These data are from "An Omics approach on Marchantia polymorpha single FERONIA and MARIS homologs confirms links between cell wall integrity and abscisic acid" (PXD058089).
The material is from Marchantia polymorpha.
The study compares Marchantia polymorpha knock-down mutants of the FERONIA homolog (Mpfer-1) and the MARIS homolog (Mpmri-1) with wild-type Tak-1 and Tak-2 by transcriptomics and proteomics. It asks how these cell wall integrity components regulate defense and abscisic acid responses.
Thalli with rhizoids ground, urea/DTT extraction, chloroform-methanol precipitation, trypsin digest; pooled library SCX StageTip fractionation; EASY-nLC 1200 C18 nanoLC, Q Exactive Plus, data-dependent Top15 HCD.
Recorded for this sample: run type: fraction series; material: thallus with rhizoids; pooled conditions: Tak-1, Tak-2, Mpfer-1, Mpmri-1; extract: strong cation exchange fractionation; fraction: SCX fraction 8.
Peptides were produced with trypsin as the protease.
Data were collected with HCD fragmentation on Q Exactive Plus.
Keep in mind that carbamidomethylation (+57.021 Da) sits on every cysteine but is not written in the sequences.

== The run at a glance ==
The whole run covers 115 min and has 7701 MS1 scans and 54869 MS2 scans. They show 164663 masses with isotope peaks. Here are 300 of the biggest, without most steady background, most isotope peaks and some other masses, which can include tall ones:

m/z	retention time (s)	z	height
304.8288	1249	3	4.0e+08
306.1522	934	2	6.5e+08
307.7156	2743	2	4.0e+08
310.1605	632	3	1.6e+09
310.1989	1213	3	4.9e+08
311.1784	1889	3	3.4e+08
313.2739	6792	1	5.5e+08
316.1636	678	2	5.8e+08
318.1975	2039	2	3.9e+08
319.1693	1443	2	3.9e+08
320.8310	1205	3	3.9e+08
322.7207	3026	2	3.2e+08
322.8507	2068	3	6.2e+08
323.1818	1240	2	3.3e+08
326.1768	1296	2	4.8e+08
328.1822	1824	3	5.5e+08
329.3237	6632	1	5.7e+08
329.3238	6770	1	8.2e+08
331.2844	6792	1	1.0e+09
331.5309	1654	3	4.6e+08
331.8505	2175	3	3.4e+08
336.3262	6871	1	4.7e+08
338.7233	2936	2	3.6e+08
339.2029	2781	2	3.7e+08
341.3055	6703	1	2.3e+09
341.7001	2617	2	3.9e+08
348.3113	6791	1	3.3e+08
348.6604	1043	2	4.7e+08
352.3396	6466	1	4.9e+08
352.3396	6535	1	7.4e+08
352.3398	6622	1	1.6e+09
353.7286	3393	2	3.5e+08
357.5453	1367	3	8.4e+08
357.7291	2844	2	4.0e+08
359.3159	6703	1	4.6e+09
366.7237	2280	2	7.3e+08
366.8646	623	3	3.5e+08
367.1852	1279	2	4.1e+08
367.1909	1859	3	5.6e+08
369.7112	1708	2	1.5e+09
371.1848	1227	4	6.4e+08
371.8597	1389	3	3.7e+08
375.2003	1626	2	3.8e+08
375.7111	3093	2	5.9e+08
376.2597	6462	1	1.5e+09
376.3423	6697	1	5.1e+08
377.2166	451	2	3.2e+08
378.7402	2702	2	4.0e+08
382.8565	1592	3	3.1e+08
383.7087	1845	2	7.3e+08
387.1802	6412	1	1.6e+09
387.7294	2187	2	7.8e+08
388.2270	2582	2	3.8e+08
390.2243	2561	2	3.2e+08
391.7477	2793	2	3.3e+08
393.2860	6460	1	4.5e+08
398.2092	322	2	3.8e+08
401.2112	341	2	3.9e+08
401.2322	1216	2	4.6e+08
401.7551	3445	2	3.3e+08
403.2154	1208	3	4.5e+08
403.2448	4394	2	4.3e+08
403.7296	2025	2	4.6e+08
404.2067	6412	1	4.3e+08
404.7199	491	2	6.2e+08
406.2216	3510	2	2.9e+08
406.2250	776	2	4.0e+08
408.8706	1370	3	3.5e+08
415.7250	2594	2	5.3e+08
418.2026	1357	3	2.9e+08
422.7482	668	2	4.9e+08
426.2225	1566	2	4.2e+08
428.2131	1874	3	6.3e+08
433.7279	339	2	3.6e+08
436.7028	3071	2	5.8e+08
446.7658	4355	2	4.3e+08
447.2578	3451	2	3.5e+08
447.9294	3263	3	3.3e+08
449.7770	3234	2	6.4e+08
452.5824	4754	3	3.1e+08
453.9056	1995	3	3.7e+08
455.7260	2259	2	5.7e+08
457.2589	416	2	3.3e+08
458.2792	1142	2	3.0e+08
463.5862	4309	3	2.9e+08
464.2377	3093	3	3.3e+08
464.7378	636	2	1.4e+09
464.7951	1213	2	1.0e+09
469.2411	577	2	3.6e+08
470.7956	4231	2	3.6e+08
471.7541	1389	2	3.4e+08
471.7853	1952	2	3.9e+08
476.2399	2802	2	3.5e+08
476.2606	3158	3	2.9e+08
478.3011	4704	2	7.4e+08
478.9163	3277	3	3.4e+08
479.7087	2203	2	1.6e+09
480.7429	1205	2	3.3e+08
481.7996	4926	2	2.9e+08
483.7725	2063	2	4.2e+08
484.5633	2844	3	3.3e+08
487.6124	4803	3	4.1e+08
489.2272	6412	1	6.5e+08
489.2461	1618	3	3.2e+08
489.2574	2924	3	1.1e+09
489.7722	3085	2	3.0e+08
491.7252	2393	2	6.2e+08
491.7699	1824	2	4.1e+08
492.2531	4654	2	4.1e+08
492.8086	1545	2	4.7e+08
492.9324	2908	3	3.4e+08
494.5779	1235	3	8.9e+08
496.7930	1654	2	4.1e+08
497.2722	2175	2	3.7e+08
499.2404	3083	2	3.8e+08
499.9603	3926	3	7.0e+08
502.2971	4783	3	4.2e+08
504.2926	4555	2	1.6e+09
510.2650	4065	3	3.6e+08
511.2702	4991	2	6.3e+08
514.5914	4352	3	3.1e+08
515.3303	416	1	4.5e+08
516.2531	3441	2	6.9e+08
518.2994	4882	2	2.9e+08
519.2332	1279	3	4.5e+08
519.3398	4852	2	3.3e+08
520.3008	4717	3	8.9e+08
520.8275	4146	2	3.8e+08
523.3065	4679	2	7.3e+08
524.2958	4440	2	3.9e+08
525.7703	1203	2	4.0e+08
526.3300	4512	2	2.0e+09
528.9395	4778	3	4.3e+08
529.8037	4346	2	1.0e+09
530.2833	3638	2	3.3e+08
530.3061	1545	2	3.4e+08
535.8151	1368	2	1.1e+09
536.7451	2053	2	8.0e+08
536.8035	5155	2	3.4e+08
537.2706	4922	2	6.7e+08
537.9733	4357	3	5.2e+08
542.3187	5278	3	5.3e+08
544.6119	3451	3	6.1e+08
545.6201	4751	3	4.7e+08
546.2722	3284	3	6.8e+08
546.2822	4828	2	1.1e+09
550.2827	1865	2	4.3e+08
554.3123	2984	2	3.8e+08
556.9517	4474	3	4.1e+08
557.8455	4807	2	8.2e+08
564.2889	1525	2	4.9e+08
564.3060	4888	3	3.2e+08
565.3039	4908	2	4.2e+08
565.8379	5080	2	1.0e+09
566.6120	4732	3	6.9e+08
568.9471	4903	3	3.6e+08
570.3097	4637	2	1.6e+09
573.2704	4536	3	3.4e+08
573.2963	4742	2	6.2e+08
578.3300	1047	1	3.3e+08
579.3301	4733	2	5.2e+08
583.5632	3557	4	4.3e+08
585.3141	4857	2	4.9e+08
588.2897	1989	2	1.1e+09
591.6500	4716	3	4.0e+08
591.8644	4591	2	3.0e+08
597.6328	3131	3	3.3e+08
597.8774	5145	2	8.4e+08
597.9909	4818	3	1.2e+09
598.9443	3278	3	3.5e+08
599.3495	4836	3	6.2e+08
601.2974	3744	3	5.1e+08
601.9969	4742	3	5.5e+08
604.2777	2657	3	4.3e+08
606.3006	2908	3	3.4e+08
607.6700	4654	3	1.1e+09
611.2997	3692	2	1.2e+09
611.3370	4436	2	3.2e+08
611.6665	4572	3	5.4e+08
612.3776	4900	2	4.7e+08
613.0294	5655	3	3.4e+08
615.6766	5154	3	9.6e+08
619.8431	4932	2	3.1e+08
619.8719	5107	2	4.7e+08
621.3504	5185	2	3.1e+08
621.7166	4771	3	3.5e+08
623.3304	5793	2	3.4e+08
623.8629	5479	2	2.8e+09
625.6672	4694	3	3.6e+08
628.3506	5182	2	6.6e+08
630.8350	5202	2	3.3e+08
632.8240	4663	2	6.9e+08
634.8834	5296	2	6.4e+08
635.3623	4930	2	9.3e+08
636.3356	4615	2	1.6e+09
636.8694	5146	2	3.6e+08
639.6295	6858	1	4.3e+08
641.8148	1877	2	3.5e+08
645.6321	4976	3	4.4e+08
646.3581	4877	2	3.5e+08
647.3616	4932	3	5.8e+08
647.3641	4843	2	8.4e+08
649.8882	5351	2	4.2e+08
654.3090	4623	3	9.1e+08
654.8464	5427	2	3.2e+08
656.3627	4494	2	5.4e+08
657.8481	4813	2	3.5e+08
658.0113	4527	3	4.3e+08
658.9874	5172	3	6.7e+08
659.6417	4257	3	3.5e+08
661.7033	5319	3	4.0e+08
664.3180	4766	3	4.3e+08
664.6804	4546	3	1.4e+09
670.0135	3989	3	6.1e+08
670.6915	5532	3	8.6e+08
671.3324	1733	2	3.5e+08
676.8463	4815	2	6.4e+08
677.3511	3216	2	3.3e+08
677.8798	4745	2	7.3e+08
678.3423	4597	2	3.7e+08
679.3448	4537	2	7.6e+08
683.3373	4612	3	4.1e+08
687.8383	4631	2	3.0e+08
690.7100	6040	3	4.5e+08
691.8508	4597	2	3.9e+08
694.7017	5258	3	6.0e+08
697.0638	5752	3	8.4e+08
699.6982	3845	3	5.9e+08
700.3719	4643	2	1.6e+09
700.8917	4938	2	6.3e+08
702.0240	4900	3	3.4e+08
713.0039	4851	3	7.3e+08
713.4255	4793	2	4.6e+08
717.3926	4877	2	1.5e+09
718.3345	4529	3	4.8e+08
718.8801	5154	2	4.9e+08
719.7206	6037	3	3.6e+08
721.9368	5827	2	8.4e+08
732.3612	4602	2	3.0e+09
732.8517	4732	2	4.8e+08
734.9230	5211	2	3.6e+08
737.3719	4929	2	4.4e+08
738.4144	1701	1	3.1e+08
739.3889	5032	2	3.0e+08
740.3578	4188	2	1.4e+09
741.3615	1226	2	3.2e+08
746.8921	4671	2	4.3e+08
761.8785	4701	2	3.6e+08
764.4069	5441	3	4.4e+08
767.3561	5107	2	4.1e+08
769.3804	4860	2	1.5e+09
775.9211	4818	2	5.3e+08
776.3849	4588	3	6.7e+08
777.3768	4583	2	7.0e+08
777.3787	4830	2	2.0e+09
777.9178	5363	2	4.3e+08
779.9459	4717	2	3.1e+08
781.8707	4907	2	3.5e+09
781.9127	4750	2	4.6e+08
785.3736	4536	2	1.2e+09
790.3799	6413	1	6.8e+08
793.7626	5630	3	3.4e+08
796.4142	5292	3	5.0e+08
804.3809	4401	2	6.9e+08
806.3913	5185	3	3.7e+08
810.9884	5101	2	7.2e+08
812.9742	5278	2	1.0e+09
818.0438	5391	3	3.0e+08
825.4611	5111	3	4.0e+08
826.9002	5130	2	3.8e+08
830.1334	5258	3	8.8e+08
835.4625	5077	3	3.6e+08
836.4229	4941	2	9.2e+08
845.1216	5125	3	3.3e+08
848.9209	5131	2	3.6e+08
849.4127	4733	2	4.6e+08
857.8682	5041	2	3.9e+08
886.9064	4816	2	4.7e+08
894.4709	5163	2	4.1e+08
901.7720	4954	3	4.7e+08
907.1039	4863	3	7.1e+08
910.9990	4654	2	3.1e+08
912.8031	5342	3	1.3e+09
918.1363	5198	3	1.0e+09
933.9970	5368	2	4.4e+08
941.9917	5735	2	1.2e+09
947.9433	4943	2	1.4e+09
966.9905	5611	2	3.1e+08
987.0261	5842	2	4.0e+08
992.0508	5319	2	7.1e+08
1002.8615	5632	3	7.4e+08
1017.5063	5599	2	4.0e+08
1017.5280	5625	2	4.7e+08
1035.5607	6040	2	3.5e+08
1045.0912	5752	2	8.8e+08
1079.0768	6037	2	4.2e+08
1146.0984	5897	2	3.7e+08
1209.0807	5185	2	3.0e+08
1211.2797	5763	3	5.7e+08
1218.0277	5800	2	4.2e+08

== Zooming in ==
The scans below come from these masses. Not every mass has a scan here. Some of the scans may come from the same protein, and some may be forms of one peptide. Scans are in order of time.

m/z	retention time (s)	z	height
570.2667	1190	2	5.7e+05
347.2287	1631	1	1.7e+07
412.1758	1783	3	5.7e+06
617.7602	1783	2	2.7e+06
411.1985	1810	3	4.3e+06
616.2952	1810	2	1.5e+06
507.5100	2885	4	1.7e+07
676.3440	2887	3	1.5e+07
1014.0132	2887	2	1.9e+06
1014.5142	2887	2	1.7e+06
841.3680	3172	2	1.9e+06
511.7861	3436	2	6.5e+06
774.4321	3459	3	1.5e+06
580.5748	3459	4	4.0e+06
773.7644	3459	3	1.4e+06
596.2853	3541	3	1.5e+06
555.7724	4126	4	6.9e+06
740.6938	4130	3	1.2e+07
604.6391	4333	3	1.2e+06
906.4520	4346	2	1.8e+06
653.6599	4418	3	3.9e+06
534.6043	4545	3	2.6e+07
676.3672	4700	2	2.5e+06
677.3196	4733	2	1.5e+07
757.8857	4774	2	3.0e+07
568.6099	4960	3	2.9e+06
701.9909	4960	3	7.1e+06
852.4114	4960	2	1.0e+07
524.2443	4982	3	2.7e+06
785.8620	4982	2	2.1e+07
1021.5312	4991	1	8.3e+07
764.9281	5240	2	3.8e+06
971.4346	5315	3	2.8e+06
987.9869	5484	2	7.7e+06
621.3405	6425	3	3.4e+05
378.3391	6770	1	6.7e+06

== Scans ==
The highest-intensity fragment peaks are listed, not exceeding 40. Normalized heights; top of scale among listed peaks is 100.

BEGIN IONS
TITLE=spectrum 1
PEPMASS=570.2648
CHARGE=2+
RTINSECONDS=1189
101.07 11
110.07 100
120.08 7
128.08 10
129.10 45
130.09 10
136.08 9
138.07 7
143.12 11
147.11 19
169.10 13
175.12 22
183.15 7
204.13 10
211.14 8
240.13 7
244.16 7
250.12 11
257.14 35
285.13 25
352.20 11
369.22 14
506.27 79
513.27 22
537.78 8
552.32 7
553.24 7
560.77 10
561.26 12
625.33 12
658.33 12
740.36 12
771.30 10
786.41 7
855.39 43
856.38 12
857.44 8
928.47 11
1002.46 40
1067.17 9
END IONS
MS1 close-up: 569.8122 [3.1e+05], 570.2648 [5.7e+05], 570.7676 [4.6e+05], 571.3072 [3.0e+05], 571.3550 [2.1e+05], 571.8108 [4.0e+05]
Assignments:
175.12 y1 +R
369.22 y3 +PP
625.33 y5 +QQ
740.36 y6 +D
855.39 y7 +D
1002.46 y8 +F
285.13 b2 +HF
771.30 b6
352.20 y3-NH3
257.14 a2
561.26 prec-H2O²⁺
101.07 Q immonium
110.07 H immonium
120.08 F immonium
Proposed peptide: HFDDQQPPR
Chance of being right: 99%

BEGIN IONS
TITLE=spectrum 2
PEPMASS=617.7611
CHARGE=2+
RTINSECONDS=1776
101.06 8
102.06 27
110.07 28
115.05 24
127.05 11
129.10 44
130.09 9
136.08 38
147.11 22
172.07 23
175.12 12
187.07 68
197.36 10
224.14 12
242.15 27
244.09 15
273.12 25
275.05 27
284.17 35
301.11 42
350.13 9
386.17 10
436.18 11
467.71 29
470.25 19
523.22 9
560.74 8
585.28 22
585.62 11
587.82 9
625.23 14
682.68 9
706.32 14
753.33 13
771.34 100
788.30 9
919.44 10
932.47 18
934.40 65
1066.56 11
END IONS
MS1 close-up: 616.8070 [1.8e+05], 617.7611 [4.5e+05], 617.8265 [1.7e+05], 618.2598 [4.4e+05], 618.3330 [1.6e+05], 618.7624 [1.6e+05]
Assignments:
147.11 y1 +K
284.17 y2 +H
470.25 y3 +W
585.28 y4 +D
771.34 y6 +GE
386.17 y6²⁺
934.40 y7 +Y
467.71 y7²⁺
560.74 y9²⁺ +GE
115.05 b2 +GG
172.07 b3 +G
301.11 b4 +E
129.10 y1-H2O
130.09 y1-NH3
753.33 y6-H2O
523.22 y8-H2O²⁺
273.12 a4
187.07 internal GE
244.09 internal GGE
350.13 internal GEY
102.06 E immonium
110.07 H immonium
136.08 Y immonium
Proposed peptide: GGGEYGEDWHK
Chance of being right: 99%

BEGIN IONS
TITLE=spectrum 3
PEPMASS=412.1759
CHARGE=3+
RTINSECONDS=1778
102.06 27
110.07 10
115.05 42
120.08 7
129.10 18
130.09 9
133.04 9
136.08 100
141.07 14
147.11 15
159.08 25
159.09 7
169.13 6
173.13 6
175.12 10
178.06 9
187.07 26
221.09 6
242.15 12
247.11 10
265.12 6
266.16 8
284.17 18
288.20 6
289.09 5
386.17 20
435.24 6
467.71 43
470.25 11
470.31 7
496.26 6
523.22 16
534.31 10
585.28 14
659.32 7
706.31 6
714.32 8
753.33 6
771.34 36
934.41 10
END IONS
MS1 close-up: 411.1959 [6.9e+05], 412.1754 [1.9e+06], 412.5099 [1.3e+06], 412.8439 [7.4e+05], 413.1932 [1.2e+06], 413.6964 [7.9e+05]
Same neutral mass as scan 2, at another charge and at about the same time. Recurring here: scan 2's y1, y2, y3, y4, y6, y6²⁺, y7 and y7²⁺.
Assignments:
147.11 y1 +K
284.17 y2 +H
470.25 y3 +W
585.28 y4 +D
714.32 y5 +E
771.34 y6 +G
386.17 y6²⁺
934.41 y7 +Y
467.71 y7²⁺
115.05 b2 +GG
129.10 y1-H2O
130.09 y1-NH3
266.16 y2-H2O
753.33 y6-H2O
523.22 y8-H2O²⁺
159.08 internal GE-CO
187.07 internal GE
221.09 internal YG
102.06 E immonium
110.07 H immonium
136.08 Y immonium
159.09 W immonium
Proposed peptide: GGGEYGEDWHK
Chance of being right: 99%

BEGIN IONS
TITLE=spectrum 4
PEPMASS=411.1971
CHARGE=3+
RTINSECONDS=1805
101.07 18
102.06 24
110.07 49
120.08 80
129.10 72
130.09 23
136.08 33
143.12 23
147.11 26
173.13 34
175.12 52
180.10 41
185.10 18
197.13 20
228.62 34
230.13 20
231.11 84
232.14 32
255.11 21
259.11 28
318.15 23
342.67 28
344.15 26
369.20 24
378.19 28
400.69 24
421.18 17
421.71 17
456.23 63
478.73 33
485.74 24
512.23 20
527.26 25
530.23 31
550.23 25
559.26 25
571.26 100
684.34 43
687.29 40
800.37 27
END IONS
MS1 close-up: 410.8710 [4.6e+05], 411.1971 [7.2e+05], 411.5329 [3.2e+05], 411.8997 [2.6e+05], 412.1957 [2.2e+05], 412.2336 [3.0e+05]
Assignments:
175.12 y1 +R
232.14 y2 +G
369.20 y3 +H
185.10 y3²⁺
456.23 y4 +S
228.62 y4²⁺
571.26 y5 +D
684.34 y6 +L
342.67 y6²⁺
378.19 y7²⁺ +A
421.71 y8²⁺ +S
478.73 y10²⁺ +GG
259.11 b2-NH3
530.23 b6-H2O
101.07 a1
110.07 H immonium
120.08 F immonium
Proposed peptide: QFGGSALDSHGR
Chance of being right: 99%

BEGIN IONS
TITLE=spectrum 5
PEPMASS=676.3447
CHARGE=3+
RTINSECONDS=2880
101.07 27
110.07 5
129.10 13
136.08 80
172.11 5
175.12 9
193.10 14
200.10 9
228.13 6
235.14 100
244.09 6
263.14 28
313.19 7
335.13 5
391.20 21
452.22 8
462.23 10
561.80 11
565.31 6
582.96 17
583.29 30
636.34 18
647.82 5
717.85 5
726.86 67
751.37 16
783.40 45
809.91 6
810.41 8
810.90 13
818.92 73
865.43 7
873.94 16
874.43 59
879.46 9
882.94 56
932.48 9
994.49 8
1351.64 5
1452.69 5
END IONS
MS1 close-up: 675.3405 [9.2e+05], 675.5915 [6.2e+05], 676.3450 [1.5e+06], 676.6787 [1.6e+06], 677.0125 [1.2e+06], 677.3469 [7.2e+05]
Assignments:
175.12 y1 +R
452.22 y3 +YN
565.31 y4 +L
636.34 y5 +A
751.37 y6 +D
879.46 y7 +K
994.49 y8 +D
561.80 y9²⁺ +K
647.82 y11²⁺ +GD
1452.69 y13 +TG
726.86 y13²⁺
783.40 y14²⁺ +L
818.92 y15²⁺ +A
882.94 y16²⁺ +Q
932.48 y17²⁺ +V
263.14 b2 +YV
391.20 b3 +Q
462.23 b4 +A
717.85 y13-H2O²⁺
809.91 y15-H2O²⁺
873.94 y16-H2O²⁺
874.43 y16-NH3²⁺
235.14 a2
172.11 internal QA-CO
200.10 internal QA
228.13 internal VQ
313.19 internal QAL
101.07 Q immonium
136.08 Y immonium
810.41 y15-H2O²⁺ isotope
Proposed peptide: YVQALTGGDKDKDALYNR
Chance of being right: 99%

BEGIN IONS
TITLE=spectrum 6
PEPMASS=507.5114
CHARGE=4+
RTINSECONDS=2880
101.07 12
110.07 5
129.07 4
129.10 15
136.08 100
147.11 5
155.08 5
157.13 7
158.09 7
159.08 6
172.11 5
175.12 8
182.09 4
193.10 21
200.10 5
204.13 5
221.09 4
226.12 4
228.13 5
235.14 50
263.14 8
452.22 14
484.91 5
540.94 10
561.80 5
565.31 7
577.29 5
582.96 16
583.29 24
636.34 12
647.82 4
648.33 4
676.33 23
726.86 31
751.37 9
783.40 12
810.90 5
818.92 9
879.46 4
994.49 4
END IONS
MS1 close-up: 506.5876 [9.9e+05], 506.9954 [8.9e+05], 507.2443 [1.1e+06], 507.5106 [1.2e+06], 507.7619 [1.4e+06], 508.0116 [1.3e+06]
Same neutral mass as scan 5, in a different charge state and at about the same time. Shared peaks include that scan's y6, y7, y8, y9²⁺, y11²⁺, y13²⁺, y14²⁺ and y15²⁺.
Assignments:
175.12 y1 +R
452.22 y3 +YN
565.31 y4 +L
636.34 y5 +A
751.37 y6 +D
879.46 y7 +K
994.49 y8 +D
561.80 y9²⁺ +K
647.82 y11²⁺ +GD
676.33 y12²⁺ +G
726.86 y13²⁺ +T
484.91 y13³⁺
783.40 y14²⁺ +L
818.92 y15²⁺ +A
263.14 b2 +YV
158.09 y1-NH3
235.14 a2
159.08 internal TG
172.11 internal QA-CO
200.10 internal QA
228.13 internal VQ
101.07 Q immonium
136.08 Y immonium
648.33 y11²⁺ isotope
Proposed peptide: YVQALTGGDKDKDALYNR
Chance of being right: 99%

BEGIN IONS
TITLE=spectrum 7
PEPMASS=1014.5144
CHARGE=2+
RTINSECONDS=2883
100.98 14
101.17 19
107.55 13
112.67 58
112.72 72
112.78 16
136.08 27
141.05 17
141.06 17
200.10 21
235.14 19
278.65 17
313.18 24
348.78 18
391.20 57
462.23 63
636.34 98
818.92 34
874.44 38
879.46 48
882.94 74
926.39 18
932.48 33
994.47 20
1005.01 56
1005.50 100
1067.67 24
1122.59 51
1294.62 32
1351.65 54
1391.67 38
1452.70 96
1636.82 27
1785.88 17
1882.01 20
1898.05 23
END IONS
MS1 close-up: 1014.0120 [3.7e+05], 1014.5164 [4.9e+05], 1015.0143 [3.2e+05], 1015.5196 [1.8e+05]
Assignments:
636.34 y5
879.46 y7 +KD
1122.59 y9 +KD
1294.62 y11 +GD
1351.65 y12 +G
1452.70 y13 +T
1636.82 y15 +AL
818.92 y15²⁺
882.94 y16²⁺ +Q
932.48 y17²⁺ +V
391.20 b3 +YVQ
462.23 b4 +A
1391.67 b13
874.44 y16-NH3²⁺
235.14 a2
1005.01 prec-H2O²⁺
1005.50 prec-NH3²⁺
200.10 internal QA
313.18 internal QAL
136.08 Y immonium
Proposed peptide: YVQALTGGDKDKDALYNR via the M+1 peak
Chance of being right: 99%

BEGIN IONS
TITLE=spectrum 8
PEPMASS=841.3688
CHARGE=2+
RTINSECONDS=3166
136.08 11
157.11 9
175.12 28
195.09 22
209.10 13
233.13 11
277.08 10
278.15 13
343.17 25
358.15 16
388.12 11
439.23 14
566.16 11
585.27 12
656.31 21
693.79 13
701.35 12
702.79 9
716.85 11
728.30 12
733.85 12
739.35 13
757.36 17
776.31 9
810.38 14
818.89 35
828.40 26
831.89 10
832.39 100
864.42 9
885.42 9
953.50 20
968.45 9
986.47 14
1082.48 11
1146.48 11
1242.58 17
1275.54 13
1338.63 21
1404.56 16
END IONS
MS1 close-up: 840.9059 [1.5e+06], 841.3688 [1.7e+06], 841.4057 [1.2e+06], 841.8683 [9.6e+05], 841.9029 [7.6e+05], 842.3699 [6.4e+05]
Assignments: -
Proposed peptide: no reliable match

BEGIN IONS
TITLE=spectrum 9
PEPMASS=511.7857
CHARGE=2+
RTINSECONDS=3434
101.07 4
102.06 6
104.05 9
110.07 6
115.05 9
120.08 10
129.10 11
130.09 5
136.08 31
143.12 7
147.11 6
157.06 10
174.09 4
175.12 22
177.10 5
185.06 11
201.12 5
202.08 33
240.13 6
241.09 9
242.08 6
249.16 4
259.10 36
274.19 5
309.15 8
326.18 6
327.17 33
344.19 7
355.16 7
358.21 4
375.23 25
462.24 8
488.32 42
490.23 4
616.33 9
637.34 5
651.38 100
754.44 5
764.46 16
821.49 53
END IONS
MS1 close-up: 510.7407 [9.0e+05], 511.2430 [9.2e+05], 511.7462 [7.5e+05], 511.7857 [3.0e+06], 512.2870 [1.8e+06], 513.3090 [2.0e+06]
Assignments:
175.12 y1 +R
274.19 y2 +V
375.23 y3 +T
488.32 y4 +I
651.38 y5 +Y
764.46 y6 +L
821.49 y7 +G
202.08 b2 +SN
259.10 b3 +G
358.21 y3-NH3
185.06 b2-NH3
241.09 b3-H2O
242.08 b3-NH3
355.16 b4-NH3
174.09 a2
201.12 internal TV
136.08 Y immonium
Proposed peptide: SNGLYITVR
Chance of being right: 99%

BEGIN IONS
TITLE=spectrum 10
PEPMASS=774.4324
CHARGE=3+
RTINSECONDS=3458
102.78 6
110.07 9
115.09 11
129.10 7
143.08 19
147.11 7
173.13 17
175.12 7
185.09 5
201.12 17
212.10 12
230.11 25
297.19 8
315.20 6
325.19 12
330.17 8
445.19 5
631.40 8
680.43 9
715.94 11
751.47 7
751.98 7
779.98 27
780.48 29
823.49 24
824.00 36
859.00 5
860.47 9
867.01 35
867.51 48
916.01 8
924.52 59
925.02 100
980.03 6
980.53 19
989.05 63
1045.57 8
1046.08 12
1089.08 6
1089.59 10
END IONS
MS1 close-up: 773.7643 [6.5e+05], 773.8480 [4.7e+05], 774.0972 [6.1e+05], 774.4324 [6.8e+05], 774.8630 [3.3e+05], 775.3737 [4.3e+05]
Assignments:
147.11 y1 +K
680.43 y13²⁺
715.94 y14²⁺ +A
751.47 y15²⁺ +A
779.98 y16²⁺ +G
823.49 y17²⁺ +S
867.01 y18²⁺ +S
924.52 y19²⁺ +D
143.08 b2 +AA
230.11 b3 +S
129.10 y1-H2O
916.01 y19-NH3²⁺
212.10 b3-H2O
325.19 b4-H2O
115.09 a2
173.13 internal SL-CO
201.12 internal SL
330.17 internal SLE
445.19 internal SLED
751.98 y15²⁺ isotope
780.48 y16²⁺ isotope
824.00 y17²⁺ isotope
867.51 y18²⁺ isotope
925.02 y19²⁺ isotope
Proposed peptide: AASLEDSSGAAVAVVRPAPARPVK via the M+2 peak
Chance of being right: 90%

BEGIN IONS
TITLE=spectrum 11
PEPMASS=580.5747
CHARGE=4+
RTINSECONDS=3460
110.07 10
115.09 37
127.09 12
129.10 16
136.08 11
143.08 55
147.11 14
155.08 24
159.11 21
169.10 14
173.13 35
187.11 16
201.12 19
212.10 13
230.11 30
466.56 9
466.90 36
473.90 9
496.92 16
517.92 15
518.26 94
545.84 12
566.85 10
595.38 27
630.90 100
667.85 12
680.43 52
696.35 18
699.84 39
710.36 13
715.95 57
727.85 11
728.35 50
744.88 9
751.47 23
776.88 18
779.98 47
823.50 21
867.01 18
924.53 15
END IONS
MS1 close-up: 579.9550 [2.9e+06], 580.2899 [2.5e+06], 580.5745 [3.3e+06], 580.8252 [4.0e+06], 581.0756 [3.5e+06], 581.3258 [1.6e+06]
Assignments:
147.11 y1 +K
545.84 y10²⁺
595.38 y11²⁺ +V
630.90 y12²⁺ +A
680.43 y13²⁺ +V
715.95 y14²⁺ +A
751.47 y15²⁺ +A
779.98 y16²⁺ +G
823.50 y17²⁺ +S
867.01 y18²⁺ +S
924.53 y19²⁺ +D
143.08 b2 +AA
230.11 b3 +S
129.10 y1-H2O
212.10 b3-H2O
115.09 a2
169.10 internal PA
173.13 internal SL-CO
201.12 internal SL
Proposed peptide: AASLEDSSGAAVAVVRPAPARPVK
Chance of being right: 99%

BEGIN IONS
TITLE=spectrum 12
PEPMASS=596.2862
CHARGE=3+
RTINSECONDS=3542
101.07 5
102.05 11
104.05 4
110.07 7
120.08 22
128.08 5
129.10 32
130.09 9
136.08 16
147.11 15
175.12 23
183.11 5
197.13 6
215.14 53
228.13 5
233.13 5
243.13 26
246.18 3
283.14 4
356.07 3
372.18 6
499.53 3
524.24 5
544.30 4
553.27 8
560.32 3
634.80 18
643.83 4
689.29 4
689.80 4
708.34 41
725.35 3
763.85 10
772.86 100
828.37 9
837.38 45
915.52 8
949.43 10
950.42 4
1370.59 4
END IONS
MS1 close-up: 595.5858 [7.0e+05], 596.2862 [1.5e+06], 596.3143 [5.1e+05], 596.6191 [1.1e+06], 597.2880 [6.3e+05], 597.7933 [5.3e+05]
Assignments:
175.12 y1 +R
524.24 y4 +AYD
949.43 y8
553.27 y9²⁺ +R
634.80 y10²⁺ +Y
708.34 y11²⁺ +F
772.86 y12²⁺ +E
837.38 y13²⁺ +E
243.13 b2 +LE
372.18 b3 +E
763.85 y12-H2O²⁺
828.37 y13-H2O²⁺
215.14 a2
101.07 Q immonium
102.05 E immonium
120.08 F immonium
136.08 Y immonium
Proposed peptide: LEEFYRPQAEAYDR
Chance of being right: 99%

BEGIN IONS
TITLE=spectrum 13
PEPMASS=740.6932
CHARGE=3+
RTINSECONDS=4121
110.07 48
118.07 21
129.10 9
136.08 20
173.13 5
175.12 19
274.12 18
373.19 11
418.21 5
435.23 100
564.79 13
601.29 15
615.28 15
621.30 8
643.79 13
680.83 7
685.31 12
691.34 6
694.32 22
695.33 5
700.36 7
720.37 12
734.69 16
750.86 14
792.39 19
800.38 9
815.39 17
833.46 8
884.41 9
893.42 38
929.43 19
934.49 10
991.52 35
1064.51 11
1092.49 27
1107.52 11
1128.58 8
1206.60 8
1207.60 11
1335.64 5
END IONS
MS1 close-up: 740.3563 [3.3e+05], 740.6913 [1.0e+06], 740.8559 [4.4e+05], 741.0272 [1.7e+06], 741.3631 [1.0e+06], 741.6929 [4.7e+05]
Assignments:
175.12 y1 +R
435.23 y3 +PY
621.30 y5 +AD
720.37 y6 +V
833.46 y7 +L
934.49 y8 +T
991.52 y9 +G
1128.58 y10 +H
564.79 y10²⁺
601.29 b5
700.36 b6 +V
815.39 b7 +D
929.43 b8 +N
1092.49 b9 +Y
615.28 b10²⁺ +H
643.79 b11²⁺ +G
694.32 b12²⁺ +T
750.86 b13²⁺ +L
800.38 b14²⁺ +V
893.42 b16²⁺ +AD
418.21 y3-NH3
685.31 b12-H2O²⁺
884.41 b16-H2O²⁺
373.19 a3
734.69 prec-H2O³⁺
110.07 H immonium
136.08 Y immonium
Proposed peptide: RDESIVDNYHGTLVADPYR
Chance of being right: 99%

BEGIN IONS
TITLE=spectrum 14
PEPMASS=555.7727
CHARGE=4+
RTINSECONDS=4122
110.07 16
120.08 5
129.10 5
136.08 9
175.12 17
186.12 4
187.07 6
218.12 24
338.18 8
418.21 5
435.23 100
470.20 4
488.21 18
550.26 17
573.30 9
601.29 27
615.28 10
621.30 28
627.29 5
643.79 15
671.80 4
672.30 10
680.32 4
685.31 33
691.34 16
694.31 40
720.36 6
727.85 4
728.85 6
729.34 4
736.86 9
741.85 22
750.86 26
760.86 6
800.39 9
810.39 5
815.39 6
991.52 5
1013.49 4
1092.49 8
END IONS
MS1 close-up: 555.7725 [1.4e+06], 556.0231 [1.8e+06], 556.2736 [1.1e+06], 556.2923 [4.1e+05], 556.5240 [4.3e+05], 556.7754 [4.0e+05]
Same neutral mass as scan 13, at another charge and at about the same time. The peaks in common include that scan's b12²⁺, b13²⁺, b14²⁺, y1, y3, y5, y6 and y9.
Assignments:
175.12 y1 +R
338.18 y2 +Y
435.23 y3 +P
218.12 y3²⁺
550.26 y4 +D
621.30 y5 +A
720.36 y6 +V
991.52 y9 +GTL
760.86 y13²⁺
810.39 y14²⁺ +V
488.21 b4
601.29 b5 +I
815.39 b7 +VD
1092.49 b9 +NY
615.28 b10²⁺ +H
643.79 b11²⁺ +G
694.31 b12²⁺ +T
750.86 b13²⁺ +L
800.39 b14²⁺ +V
418.21 y3-NH3
470.20 b4-H2O
685.31 b12-H2O²⁺
741.85 b13-H2O²⁺
573.30 a5
187.07 internal AD
110.07 H immonium
136.08 Y immonium
Proposed peptide: RDESIVDNYHGTLVADPYR
Chance of being right: 99%

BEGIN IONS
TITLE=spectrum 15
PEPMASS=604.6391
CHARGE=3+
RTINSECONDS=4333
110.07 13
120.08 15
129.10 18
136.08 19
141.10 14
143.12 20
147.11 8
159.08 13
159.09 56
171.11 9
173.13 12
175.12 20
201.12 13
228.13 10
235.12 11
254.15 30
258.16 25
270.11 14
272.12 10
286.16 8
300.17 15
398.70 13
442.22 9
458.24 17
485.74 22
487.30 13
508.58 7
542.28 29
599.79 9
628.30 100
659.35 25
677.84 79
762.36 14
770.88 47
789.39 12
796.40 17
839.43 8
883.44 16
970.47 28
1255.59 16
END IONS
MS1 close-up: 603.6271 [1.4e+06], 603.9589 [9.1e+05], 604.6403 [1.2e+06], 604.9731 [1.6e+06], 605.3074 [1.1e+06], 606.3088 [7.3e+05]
Assignments:
175.12 y1 +R
487.30 y4 +VVN
659.35 y6 +GD
796.40 y7 +H
398.70 y7²⁺
883.44 y8 +S
442.22 y8²⁺
970.47 y9 +S
485.74 y9²⁺
542.28 y10²⁺ +I
599.79 y11²⁺ +D
1255.59 y12 +G
628.30 y12²⁺
677.84 y13²⁺ +V
770.88 y14²⁺ +W
159.08 b2 +AS
458.24 b4 +IW
254.15 b3-H2O
173.13 internal SI-CO
201.12 internal SI
258.16 internal WV-CO
272.12 internal VGD
286.16 internal WV
300.17 internal IW
110.07 H immonium
159.09 W immonium
Proposed peptide: ASIWVGDISSHGDVVNR
Chance of being right: 99%

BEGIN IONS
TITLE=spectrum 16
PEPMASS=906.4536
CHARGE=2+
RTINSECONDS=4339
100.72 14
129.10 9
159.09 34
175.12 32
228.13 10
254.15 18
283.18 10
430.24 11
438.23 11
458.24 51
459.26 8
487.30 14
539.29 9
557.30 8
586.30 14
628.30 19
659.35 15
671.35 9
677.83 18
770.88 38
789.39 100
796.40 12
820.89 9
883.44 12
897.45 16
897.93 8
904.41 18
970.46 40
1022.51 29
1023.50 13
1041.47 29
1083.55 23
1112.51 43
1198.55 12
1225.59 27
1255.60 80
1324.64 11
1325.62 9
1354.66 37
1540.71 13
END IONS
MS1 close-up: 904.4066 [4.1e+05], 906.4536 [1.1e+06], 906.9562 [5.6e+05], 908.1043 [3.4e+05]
Same neutral mass as scan 15, at another charge and at about the same time. Shared peaks include that scan's y6, y7, y8, y9, y12, y12²⁺, y13²⁺ and y14²⁺.
Assignments:
175.12 y1 +R
487.30 y4 +VVN
659.35 y6 +GD
796.40 y7 +H
883.44 y8 +S
970.46 y9 +S
1083.55 y10 +I
1255.60 y12 +GD
628.30 y12²⁺
1354.66 y13 +V
677.83 y13²⁺
770.88 y14²⁺ +W
458.24 b4
557.30 b5 +V
1325.62 b13
254.15 b3-H2O
539.29 b5-H2O
430.24 a4
897.45 prec-H2O²⁺
897.93 prec-NH3²⁺
159.09 W immonium
Proposed peptide: ASIWVGDISSHGDVVNR
Chance of being right: 99%
Probable co-eluting peptide: GLGMQVIAHDPYAPADR (2+, m/z 905.95): b3 228.13, b6 586.30, y7 789.39, y8 904.41, y9 1041.47, y10 1112.51, y11 1225.59

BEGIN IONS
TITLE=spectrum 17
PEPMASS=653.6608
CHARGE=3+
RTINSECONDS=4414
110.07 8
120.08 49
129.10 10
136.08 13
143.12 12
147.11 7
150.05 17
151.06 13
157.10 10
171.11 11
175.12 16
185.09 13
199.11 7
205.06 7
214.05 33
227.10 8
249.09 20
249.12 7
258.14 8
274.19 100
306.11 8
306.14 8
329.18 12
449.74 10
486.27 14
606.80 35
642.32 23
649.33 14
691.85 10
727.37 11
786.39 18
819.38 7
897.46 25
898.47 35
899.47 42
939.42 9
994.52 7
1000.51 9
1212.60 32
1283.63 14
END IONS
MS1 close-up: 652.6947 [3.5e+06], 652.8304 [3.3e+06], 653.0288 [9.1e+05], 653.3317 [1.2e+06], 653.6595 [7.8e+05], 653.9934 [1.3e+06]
Assignments:
175.12 y1 +R
274.19 y2 +V
486.27 y4 +PD
649.33 y5 +Y
786.39 y6 +H
899.47 y7 +L
1212.60 y10 +PES
606.80 y10²⁺
1283.63 y11 +A
642.32 y11²⁺
691.85 y12²⁺ +V
727.37 y13²⁺ +A
249.09 b2 +TM(+15.99)
306.11 b3 +G
185.09 b2-CH4SO
143.12 internal AV-CO
171.11 internal AV
199.11 internal PE-CO
205.06 internal M(+15.99)G
227.10 internal PE
258.14 internal GSL
329.18 internal GSLA
110.07 H immonium
136.08 Y immonium
Proposed peptide: TM(+15.99)GSLAVAPESLHYPDVR
Chance of being right: 99%

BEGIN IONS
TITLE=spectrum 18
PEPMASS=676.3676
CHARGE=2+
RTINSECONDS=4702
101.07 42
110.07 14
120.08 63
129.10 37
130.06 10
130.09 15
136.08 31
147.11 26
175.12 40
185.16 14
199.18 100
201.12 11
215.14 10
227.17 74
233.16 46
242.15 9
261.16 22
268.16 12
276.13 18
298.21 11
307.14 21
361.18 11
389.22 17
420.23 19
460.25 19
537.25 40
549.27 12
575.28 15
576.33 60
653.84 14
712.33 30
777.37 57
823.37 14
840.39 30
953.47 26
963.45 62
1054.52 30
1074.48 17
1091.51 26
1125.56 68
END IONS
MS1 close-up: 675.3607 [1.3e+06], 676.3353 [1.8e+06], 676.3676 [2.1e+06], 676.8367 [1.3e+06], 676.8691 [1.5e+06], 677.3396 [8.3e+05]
Assignments:
147.11 y1 +K
307.14 y2 +C
420.23 y3 +L
549.27 y4 +E
712.33 y5 +Y
840.39 y6 +Q
953.47 y7 +L
1054.52 y8 +T
1125.56 y9 +A
227.17 b2 +LL
298.21 b3 +A
129.10 y1-H2O
130.09 y1-NH3
823.37 y6-NH3
199.18 a2
215.14 internal TL
242.15 internal LQ
101.07 Q immonium
136.08 Y immonium
Proposed peptide: LLATLQYELCK
Chance of being right: 99%
Probable co-eluting peptide: LFQWTTDVADR (2+, m/z 676.34): y1 175.12, b2 261.16, y3 361.18, b3 389.22, y4 460.25, y5 575.28, y7 777.37, y8 963.45, y9 1091.51

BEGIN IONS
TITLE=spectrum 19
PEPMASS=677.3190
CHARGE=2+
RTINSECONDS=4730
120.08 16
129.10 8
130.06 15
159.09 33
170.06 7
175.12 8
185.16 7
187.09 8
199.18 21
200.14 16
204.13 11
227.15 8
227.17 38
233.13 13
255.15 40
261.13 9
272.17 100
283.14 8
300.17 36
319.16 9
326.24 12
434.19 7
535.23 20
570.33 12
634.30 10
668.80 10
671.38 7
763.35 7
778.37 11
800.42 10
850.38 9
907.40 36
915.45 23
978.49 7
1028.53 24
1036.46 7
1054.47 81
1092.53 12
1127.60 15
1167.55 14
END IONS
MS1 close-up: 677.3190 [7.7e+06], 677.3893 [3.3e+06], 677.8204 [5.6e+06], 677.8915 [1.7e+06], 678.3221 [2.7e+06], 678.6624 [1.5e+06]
Assignments:
204.13 y2 +GK
319.16 y3 +D
434.19 y4 +D
535.23 y5 +T
634.30 y6 +V
763.35 y7 +E
850.38 y8 +S
907.40 y9 +G
1054.47 y10 +F
1167.55 y11 +L
300.17 b2 +WL
129.10 y1-H2O
1036.46 y10-H2O
272.17 a2
668.80 prec-NH3²⁺
120.08 F immonium
159.09 W immonium
Proposed peptide: WLFGSEVTDDGK
Chance of being right: 99%

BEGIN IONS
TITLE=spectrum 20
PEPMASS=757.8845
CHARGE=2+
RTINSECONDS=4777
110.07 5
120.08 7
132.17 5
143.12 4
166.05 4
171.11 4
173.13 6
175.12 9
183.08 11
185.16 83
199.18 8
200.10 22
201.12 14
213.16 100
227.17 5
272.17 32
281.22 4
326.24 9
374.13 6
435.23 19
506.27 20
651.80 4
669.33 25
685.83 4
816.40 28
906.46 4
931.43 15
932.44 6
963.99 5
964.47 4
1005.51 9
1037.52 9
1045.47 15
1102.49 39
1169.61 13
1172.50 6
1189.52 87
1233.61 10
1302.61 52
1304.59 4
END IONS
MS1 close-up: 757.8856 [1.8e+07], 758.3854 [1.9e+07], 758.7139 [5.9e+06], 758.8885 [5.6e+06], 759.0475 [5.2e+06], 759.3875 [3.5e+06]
Assignments:
175.12 y1 +R
272.17 y2 +P
435.23 y3 +Y
506.27 y4 +A
669.33 y5 +Y
816.40 y6 +F
931.43 y7 +D
1045.47 y8 +N
1102.49 y9 +G
1189.52 y10 +S
1302.61 y11 +L
651.80 y11²⁺
213.16 b2 +VL
326.24 b3 +L
1172.50 y10-NH3
185.16 a2
173.13 internal LS-CO
199.18 internal LL-CO
201.12 internal LS
227.17 internal LL
374.13 internal SGND
120.08 F immonium
Proposed peptide: VLLSGNDFYAYPR
Chance of being right: 99%

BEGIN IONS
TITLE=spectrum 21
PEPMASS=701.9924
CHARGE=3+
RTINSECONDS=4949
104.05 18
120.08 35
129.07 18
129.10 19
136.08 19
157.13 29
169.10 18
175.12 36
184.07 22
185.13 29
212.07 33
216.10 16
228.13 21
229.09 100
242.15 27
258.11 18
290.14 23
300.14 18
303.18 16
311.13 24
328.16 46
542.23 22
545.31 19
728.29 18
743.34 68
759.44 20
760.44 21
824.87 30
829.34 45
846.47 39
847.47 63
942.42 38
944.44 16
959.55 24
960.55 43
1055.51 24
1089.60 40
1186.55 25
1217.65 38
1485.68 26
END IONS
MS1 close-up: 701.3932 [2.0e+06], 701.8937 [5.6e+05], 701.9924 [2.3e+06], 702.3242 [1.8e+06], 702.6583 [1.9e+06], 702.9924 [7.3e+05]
Assignments:
175.12 y1 +R
290.14 y2 +D
542.23 y4 +HD
728.29 y6 +AD
829.34 y7 +T
942.42 y8 +L
1055.51 y9 +L
1186.55 y10 +M
1485.68 y13 +PAM
743.34 y13²⁺
824.87 y14²⁺ +Y
229.09 b2 +NN
328.16 b3 +V
212.07 b2-NH3
311.13 b3-NH3
169.10 internal PA
228.13 internal VQ
300.14 internal PAM
104.05 M immonium
136.08 Y immonium
Proposed peptide: NNVQYPAMMLLTADHDDR
Chance of being right: 99%
Probable co-eluting peptide: LAGAELSTLLEQR (2+, m/z 700.89): b2 185.13, b3 242.15, y2 303.18, y4 545.31, y6 759.44, y7 846.47, y8 959.55

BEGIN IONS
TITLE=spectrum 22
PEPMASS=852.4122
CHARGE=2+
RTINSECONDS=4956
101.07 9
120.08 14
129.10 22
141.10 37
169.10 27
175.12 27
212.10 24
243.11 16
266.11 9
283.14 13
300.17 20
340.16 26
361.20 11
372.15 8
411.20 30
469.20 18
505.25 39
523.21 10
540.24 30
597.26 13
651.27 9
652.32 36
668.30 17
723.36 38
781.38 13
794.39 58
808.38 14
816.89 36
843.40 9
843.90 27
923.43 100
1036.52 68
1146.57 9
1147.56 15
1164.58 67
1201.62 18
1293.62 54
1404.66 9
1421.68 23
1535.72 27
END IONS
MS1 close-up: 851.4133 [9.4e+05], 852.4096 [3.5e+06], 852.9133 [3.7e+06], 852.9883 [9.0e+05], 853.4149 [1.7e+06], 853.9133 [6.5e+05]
Assignments:
175.12 y1 +R
361.20 y2 +W
505.25 y4 +GS
652.32 y5 +F
723.36 y6 +A
794.39 y7 +A
923.43 y8 +E
1036.52 y9 +I
1164.58 y10 +Q
1293.62 y11 +E
1421.68 y12 +Q
1535.72 y13 +N
816.89 y14²⁺ +P
169.10 b2 +AP
283.14 b3 +N
411.20 b4 +Q
540.24 b5 +E
668.30 b6 +Q
781.38 b7 +I
1146.57 y10-H2O
1147.56 y10-NH3
1404.66 y12-NH3
808.38 y14-NH3²⁺
266.11 b3-NH3
523.21 b5-NH3
651.27 b6-NH3
141.10 a2
843.40 prec-H2O²⁺
843.90 prec-NH3²⁺
212.10 internal PN
243.11 internal NQ
340.16 internal PNQ
372.15 internal NQE
469.20 internal PNQE
597.26 internal PNQEQ
101.07 Q immonium
120.08 F immonium
Proposed peptide: APNQEQIEAAFGSWR
Chance of being right: 99%

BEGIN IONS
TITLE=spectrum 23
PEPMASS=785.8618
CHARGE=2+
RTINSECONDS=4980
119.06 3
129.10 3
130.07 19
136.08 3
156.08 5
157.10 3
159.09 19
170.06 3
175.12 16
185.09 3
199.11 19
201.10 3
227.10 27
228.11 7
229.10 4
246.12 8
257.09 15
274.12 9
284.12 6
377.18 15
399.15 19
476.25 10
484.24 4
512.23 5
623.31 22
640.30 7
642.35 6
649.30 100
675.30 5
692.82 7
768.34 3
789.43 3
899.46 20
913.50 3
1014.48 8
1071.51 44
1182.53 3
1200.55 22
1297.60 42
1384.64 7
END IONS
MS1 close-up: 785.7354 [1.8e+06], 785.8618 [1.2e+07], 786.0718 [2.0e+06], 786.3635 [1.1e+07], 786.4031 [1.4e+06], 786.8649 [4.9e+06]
Assignments:
175.12 y1 +R
377.18 y3 +SD
476.25 y4 +V
623.31 y5 +F
899.46 y7 +LY
1014.48 y8 +D
1071.51 y9 +G
1200.55 y10 +E
1297.60 y11 +P
649.30 y11²⁺
1384.64 y12 +S
692.82 y12²⁺
274.12 b2 +WS
1182.53 y10-H2O
640.30 y11-H2O²⁺
246.12 a2
157.10 internal SP-CO
185.09 internal SP
199.11 internal PE-CO
227.10 internal PE
284.12 internal PEG
399.15 internal PEGD
512.23 internal PEGDL
675.30 internal PEGDLY
136.08 Y immonium
159.09 W immonium
Proposed peptide: WSPEGDLYFVSDR
Chance of being right: 99%

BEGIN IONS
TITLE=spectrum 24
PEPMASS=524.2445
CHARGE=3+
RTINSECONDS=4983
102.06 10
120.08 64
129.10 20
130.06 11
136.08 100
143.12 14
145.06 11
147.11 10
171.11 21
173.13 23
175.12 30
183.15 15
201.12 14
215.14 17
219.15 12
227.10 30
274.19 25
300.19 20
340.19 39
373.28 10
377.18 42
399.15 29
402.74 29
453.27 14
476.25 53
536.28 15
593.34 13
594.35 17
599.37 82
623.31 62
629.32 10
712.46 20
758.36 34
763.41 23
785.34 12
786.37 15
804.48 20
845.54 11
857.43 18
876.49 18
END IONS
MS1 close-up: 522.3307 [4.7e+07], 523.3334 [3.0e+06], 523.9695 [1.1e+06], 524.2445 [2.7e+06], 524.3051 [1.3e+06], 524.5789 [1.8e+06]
The same neutral mass as scan 23, at another charge and at about the same time. Recurring here: that scan's y1, y3, y4 and y5.
Assignments:
175.12 y1 +R
377.18 y3 +SD
476.25 y4 +V
623.31 y5 +F
785.34 b7
399.15 internal PEGD
102.06 E immonium
120.08 F immonium
136.08 Y immonium
Proposed peptide: WSPEGDLYFVSDR
Chance of being right: 90%

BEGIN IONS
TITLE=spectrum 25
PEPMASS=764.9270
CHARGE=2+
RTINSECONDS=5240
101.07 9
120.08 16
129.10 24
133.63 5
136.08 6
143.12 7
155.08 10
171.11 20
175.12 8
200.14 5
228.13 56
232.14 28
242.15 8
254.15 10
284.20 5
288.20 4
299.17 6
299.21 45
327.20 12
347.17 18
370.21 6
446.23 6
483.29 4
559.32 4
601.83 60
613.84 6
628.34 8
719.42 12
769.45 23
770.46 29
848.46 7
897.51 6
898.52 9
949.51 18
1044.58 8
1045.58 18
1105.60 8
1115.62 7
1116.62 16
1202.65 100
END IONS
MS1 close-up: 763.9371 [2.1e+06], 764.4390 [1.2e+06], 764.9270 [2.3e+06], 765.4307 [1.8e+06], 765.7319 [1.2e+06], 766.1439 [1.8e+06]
Assignments:
175.12 y1 +R
288.20 y2 +L
719.42 y6
848.46 y7 +E
949.51 y8 +T
1105.60 y10 +GV
1202.65 y11 +P
601.83 y11²⁺
171.11 b2 +VA
228.13 b3 +G
327.20 b4 +V
143.12 a2
200.14 a3
299.21 a4
155.08 internal PG
254.15 internal GVP
120.08 F immonium
Proposed peptide: VAGVPGVTEGLFNLR
Chance of being right: 99%

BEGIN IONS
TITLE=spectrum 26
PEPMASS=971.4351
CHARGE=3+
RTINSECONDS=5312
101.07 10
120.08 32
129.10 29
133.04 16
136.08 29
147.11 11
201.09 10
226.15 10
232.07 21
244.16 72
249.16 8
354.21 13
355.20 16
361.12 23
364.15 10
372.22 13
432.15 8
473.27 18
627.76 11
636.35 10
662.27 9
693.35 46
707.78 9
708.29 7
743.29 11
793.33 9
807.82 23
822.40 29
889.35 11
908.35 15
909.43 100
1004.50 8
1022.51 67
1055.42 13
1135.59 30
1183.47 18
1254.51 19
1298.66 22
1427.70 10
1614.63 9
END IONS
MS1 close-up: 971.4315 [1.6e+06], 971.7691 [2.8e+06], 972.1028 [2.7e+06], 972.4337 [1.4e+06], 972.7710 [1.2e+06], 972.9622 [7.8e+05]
Assignments:
147.11 y1 +K
244.16 y2 +P
372.22 y3 +Q
473.27 y4 +T
693.35 y6 +GY
822.40 y7 +E
909.43 y8 +S
1022.51 y9 +I
1135.59 y10 +L
1298.66 y11 +Y
1427.70 y12 +E
793.33 b6
908.35 b7 +D
1055.42 b8 +F
1183.47 b9 +Q
1254.51 b10 +A
627.76 b10²⁺
707.78 b11²⁺ +C
743.29 b12²⁺ +A
1614.63 b13 +E
807.82 b13²⁺
889.35 b14²⁺ +Y
129.10 y1-H2O
226.15 y2-H2O
354.21 y3-H2O
355.20 y3-NH3
1004.50 y9-H2O
120.08 b2-H2O²⁺
201.09 internal AE
232.07 internal AC
361.12 internal CAE
364.15 internal AEY
101.07 Q immonium
133.04 C(cam) immonium
136.08 Y immonium
Proposed peptide: KQNCFDDFQACAEYLISEGYTQPK
Chance of being right: 99%

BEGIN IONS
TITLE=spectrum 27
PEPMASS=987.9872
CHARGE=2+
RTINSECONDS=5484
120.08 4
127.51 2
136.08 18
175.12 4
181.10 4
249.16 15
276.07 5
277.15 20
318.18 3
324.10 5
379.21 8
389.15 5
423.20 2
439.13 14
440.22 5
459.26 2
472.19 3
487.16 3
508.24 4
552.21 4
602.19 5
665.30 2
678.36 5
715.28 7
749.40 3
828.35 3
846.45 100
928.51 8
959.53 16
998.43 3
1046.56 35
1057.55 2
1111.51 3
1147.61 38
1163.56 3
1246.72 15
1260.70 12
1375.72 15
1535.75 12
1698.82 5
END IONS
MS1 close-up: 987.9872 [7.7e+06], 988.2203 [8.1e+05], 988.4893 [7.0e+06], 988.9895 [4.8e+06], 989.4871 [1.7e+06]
Assignments:
175.12 y1 +R
379.21 y3 +GF
678.36 y6 +GLE
749.40 y7 +A
846.45 y8 +P
959.53 y9 +L
1046.56 y10 +S
1147.61 y11 +T
1260.70 y12 +L
1375.72 y13 +D
1535.75 y14 +C
1698.82 y15 +Y
277.15 b2 +LY
440.22 b3 +Y
715.28 b5 +CD
998.43 b8-H2O
1111.51 b9-H2O
249.16 a2
276.07 internal CD
324.10 internal YC
389.15 internal CDL
439.13 internal YCD
487.16 internal YYC
552.21 internal YCDL
602.19 internal YYCD
120.08 F immonium
136.08 Y immonium
Proposed peptide: LYYCDLTSLPAGLEGFR
Chance of being right: 99%

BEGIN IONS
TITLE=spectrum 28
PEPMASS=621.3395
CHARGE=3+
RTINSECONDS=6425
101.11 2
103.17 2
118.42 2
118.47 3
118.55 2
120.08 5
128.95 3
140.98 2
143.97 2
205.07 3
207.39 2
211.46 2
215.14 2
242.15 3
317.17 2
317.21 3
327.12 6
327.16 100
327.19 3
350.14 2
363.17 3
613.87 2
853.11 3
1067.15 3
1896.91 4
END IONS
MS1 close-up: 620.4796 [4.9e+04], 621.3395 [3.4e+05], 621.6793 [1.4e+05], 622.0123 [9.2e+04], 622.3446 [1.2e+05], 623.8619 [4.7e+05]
Assignments: -
Proposed peptide: none found

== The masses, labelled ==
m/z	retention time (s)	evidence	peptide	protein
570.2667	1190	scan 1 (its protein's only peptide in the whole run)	HFDDQQPPR	Uncharacterized protein (A0A176VMT5) (rests on one peptide)
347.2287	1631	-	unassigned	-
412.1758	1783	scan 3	GGGEYGEDWHK	Prolyl endopeptidase (A0AAF6BXG0)
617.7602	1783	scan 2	GGGEYGEDWHK	Prolyl endopeptidase (A0AAF6BXG0)
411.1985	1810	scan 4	QFGGSALDSHGR	Peptidase S9 prolyl oligopeptidase catalytic domain-containing protein (A0AAF6AUA0)
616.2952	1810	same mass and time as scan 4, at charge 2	QFGGSALDSHGR	Peptidase S9 prolyl oligopeptidase catalytic domain-containing protein (A0AAF6AUA0)
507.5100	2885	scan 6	YVQALTGGDKDKDALYNR	Peptidase S9 prolyl oligopeptidase catalytic domain-containing protein (A0AAF6AUA0)
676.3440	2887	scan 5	YVQALTGGDKDKDALYNR	Peptidase S9 prolyl oligopeptidase catalytic domain-containing protein (A0AAF6AUA0)
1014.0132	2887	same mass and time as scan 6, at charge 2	YVQALTGGDKDKDALYNR	Peptidase S9 prolyl oligopeptidase catalytic domain-containing protein (A0AAF6AUA0)
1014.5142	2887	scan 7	YVQALTGGDKDKDALYNR via the M+1 peak	Peptidase S9 prolyl oligopeptidase catalytic domain-containing protein (A0AAF6AUA0)
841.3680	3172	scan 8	unassigned	-
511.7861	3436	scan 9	SNGLYITVR	Peptidase S9 prolyl oligopeptidase catalytic domain-containing protein (A0AAF6AUA0)
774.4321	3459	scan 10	AASLEDSSGAAVAVVRPAPARPVK via the M+2 peak	C2H2-type domain-containing protein (A0A176WSI0)
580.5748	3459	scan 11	AASLEDSSGAAVAVVRPAPARPVK	C2H2-type domain-containing protein (A0A176WSI0)
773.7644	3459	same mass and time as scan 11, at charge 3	AASLEDSSGAAVAVVRPAPARPVK	C2H2-type domain-containing protein (A0A176WSI0)
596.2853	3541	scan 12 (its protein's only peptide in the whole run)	LEEFYRPQAEAYDR	Methyltransferase domain-containing protein (A0A176VMY2) (rests on one peptide)
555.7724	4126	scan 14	RDESIVDNYHGTLVADPYR	Prolyl endopeptidase (A0AAF6BXG0)
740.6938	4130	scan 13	RDESIVDNYHGTLVADPYR	Prolyl endopeptidase (A0AAF6BXG0)
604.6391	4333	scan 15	ASIWVGDISSHGDVVNR	Peptidase S9 prolyl oligopeptidase catalytic domain-containing protein (A0AAF6AUA0)
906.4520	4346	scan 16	ASIWVGDISSHGDVVNR	Peptidase S9 prolyl oligopeptidase catalytic domain-containing protein (A0AAF6AUA0)
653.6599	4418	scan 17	TM(+15.99)GSLAVAPESLHYPDVR	Prolyl endopeptidase (A0AAF6BXG0)
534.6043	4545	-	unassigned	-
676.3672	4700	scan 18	LLATLQYELCK	Prolyl endopeptidase (A0AAF6BXG0)
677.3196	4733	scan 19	WLFGSEVTDDGK	Prolyl endopeptidase (A0AAF6BXG0)
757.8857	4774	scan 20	VLLSGNDFYAYPR	Peptidase S9 prolyl oligopeptidase catalytic domain-containing protein (A0AAF6AUA0)
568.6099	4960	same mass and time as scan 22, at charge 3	APNQEQIEAAFGSWR	Peptidase S9 prolyl oligopeptidase catalytic domain-containing protein (A0AAF6AUA0)
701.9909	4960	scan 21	NNVQYPAMMLLTADHDDR	Prolyl endopeptidase (A0AAF6BXG0)
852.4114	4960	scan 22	APNQEQIEAAFGSWR	Peptidase S9 prolyl oligopeptidase catalytic domain-containing protein (A0AAF6AUA0)
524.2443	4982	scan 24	WSPEGDLYFVSDR	Peptidase S9 prolyl oligopeptidase catalytic domain-containing protein (A0AAF6AUA0)
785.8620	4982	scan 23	WSPEGDLYFVSDR	Peptidase S9 prolyl oligopeptidase catalytic domain-containing protein (A0AAF6AUA0)
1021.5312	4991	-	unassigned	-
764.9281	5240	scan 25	VAGVPGVTEGLFNLR	C2H2-type domain-containing protein (A0A176WSI0)
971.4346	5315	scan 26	KQNCFDDFQACAEYLISEGYTQPK	Prolyl endopeptidase (A0AAF6BXG0)
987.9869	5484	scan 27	LYYCDLTSLPAGLEGFR	Prolyl endopeptidase (A0AAF6BXG0)
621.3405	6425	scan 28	unassigned	-
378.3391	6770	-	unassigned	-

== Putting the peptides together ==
- Scans 2, 3, 13, 14, 17, 18, 19, 21, 26 and 27: 8 peptides of Prolyl endopeptidase (Mp_7g08530, A0AAF6BXG0). These scans cover residues 103-139, 345-356, 372-388, 621-631, 638-661, 747-764 and 773-783 of its 834 residues.
- Scans 4, 5, 6, 7, 9, 15, 16, 20, 22, 23 and 24: 7 peptides of Peptidase S9 prolyl oligopeptidase catalytic domain-containing protein (Mp_1g25790, A0AAF6AUA0). These scans cover residues 87-101, 115-126, 225-233, 262-274, 297-313, 332-344 and 650-667 of its 762 residues.
- Scans 10, 11 and 25: 2 peptides of C2H2-type domain-containing protein (AXG93_2189s1090, A0A176WSI0). These scans cover residues 36-50 and 96-119 of its 413 residues.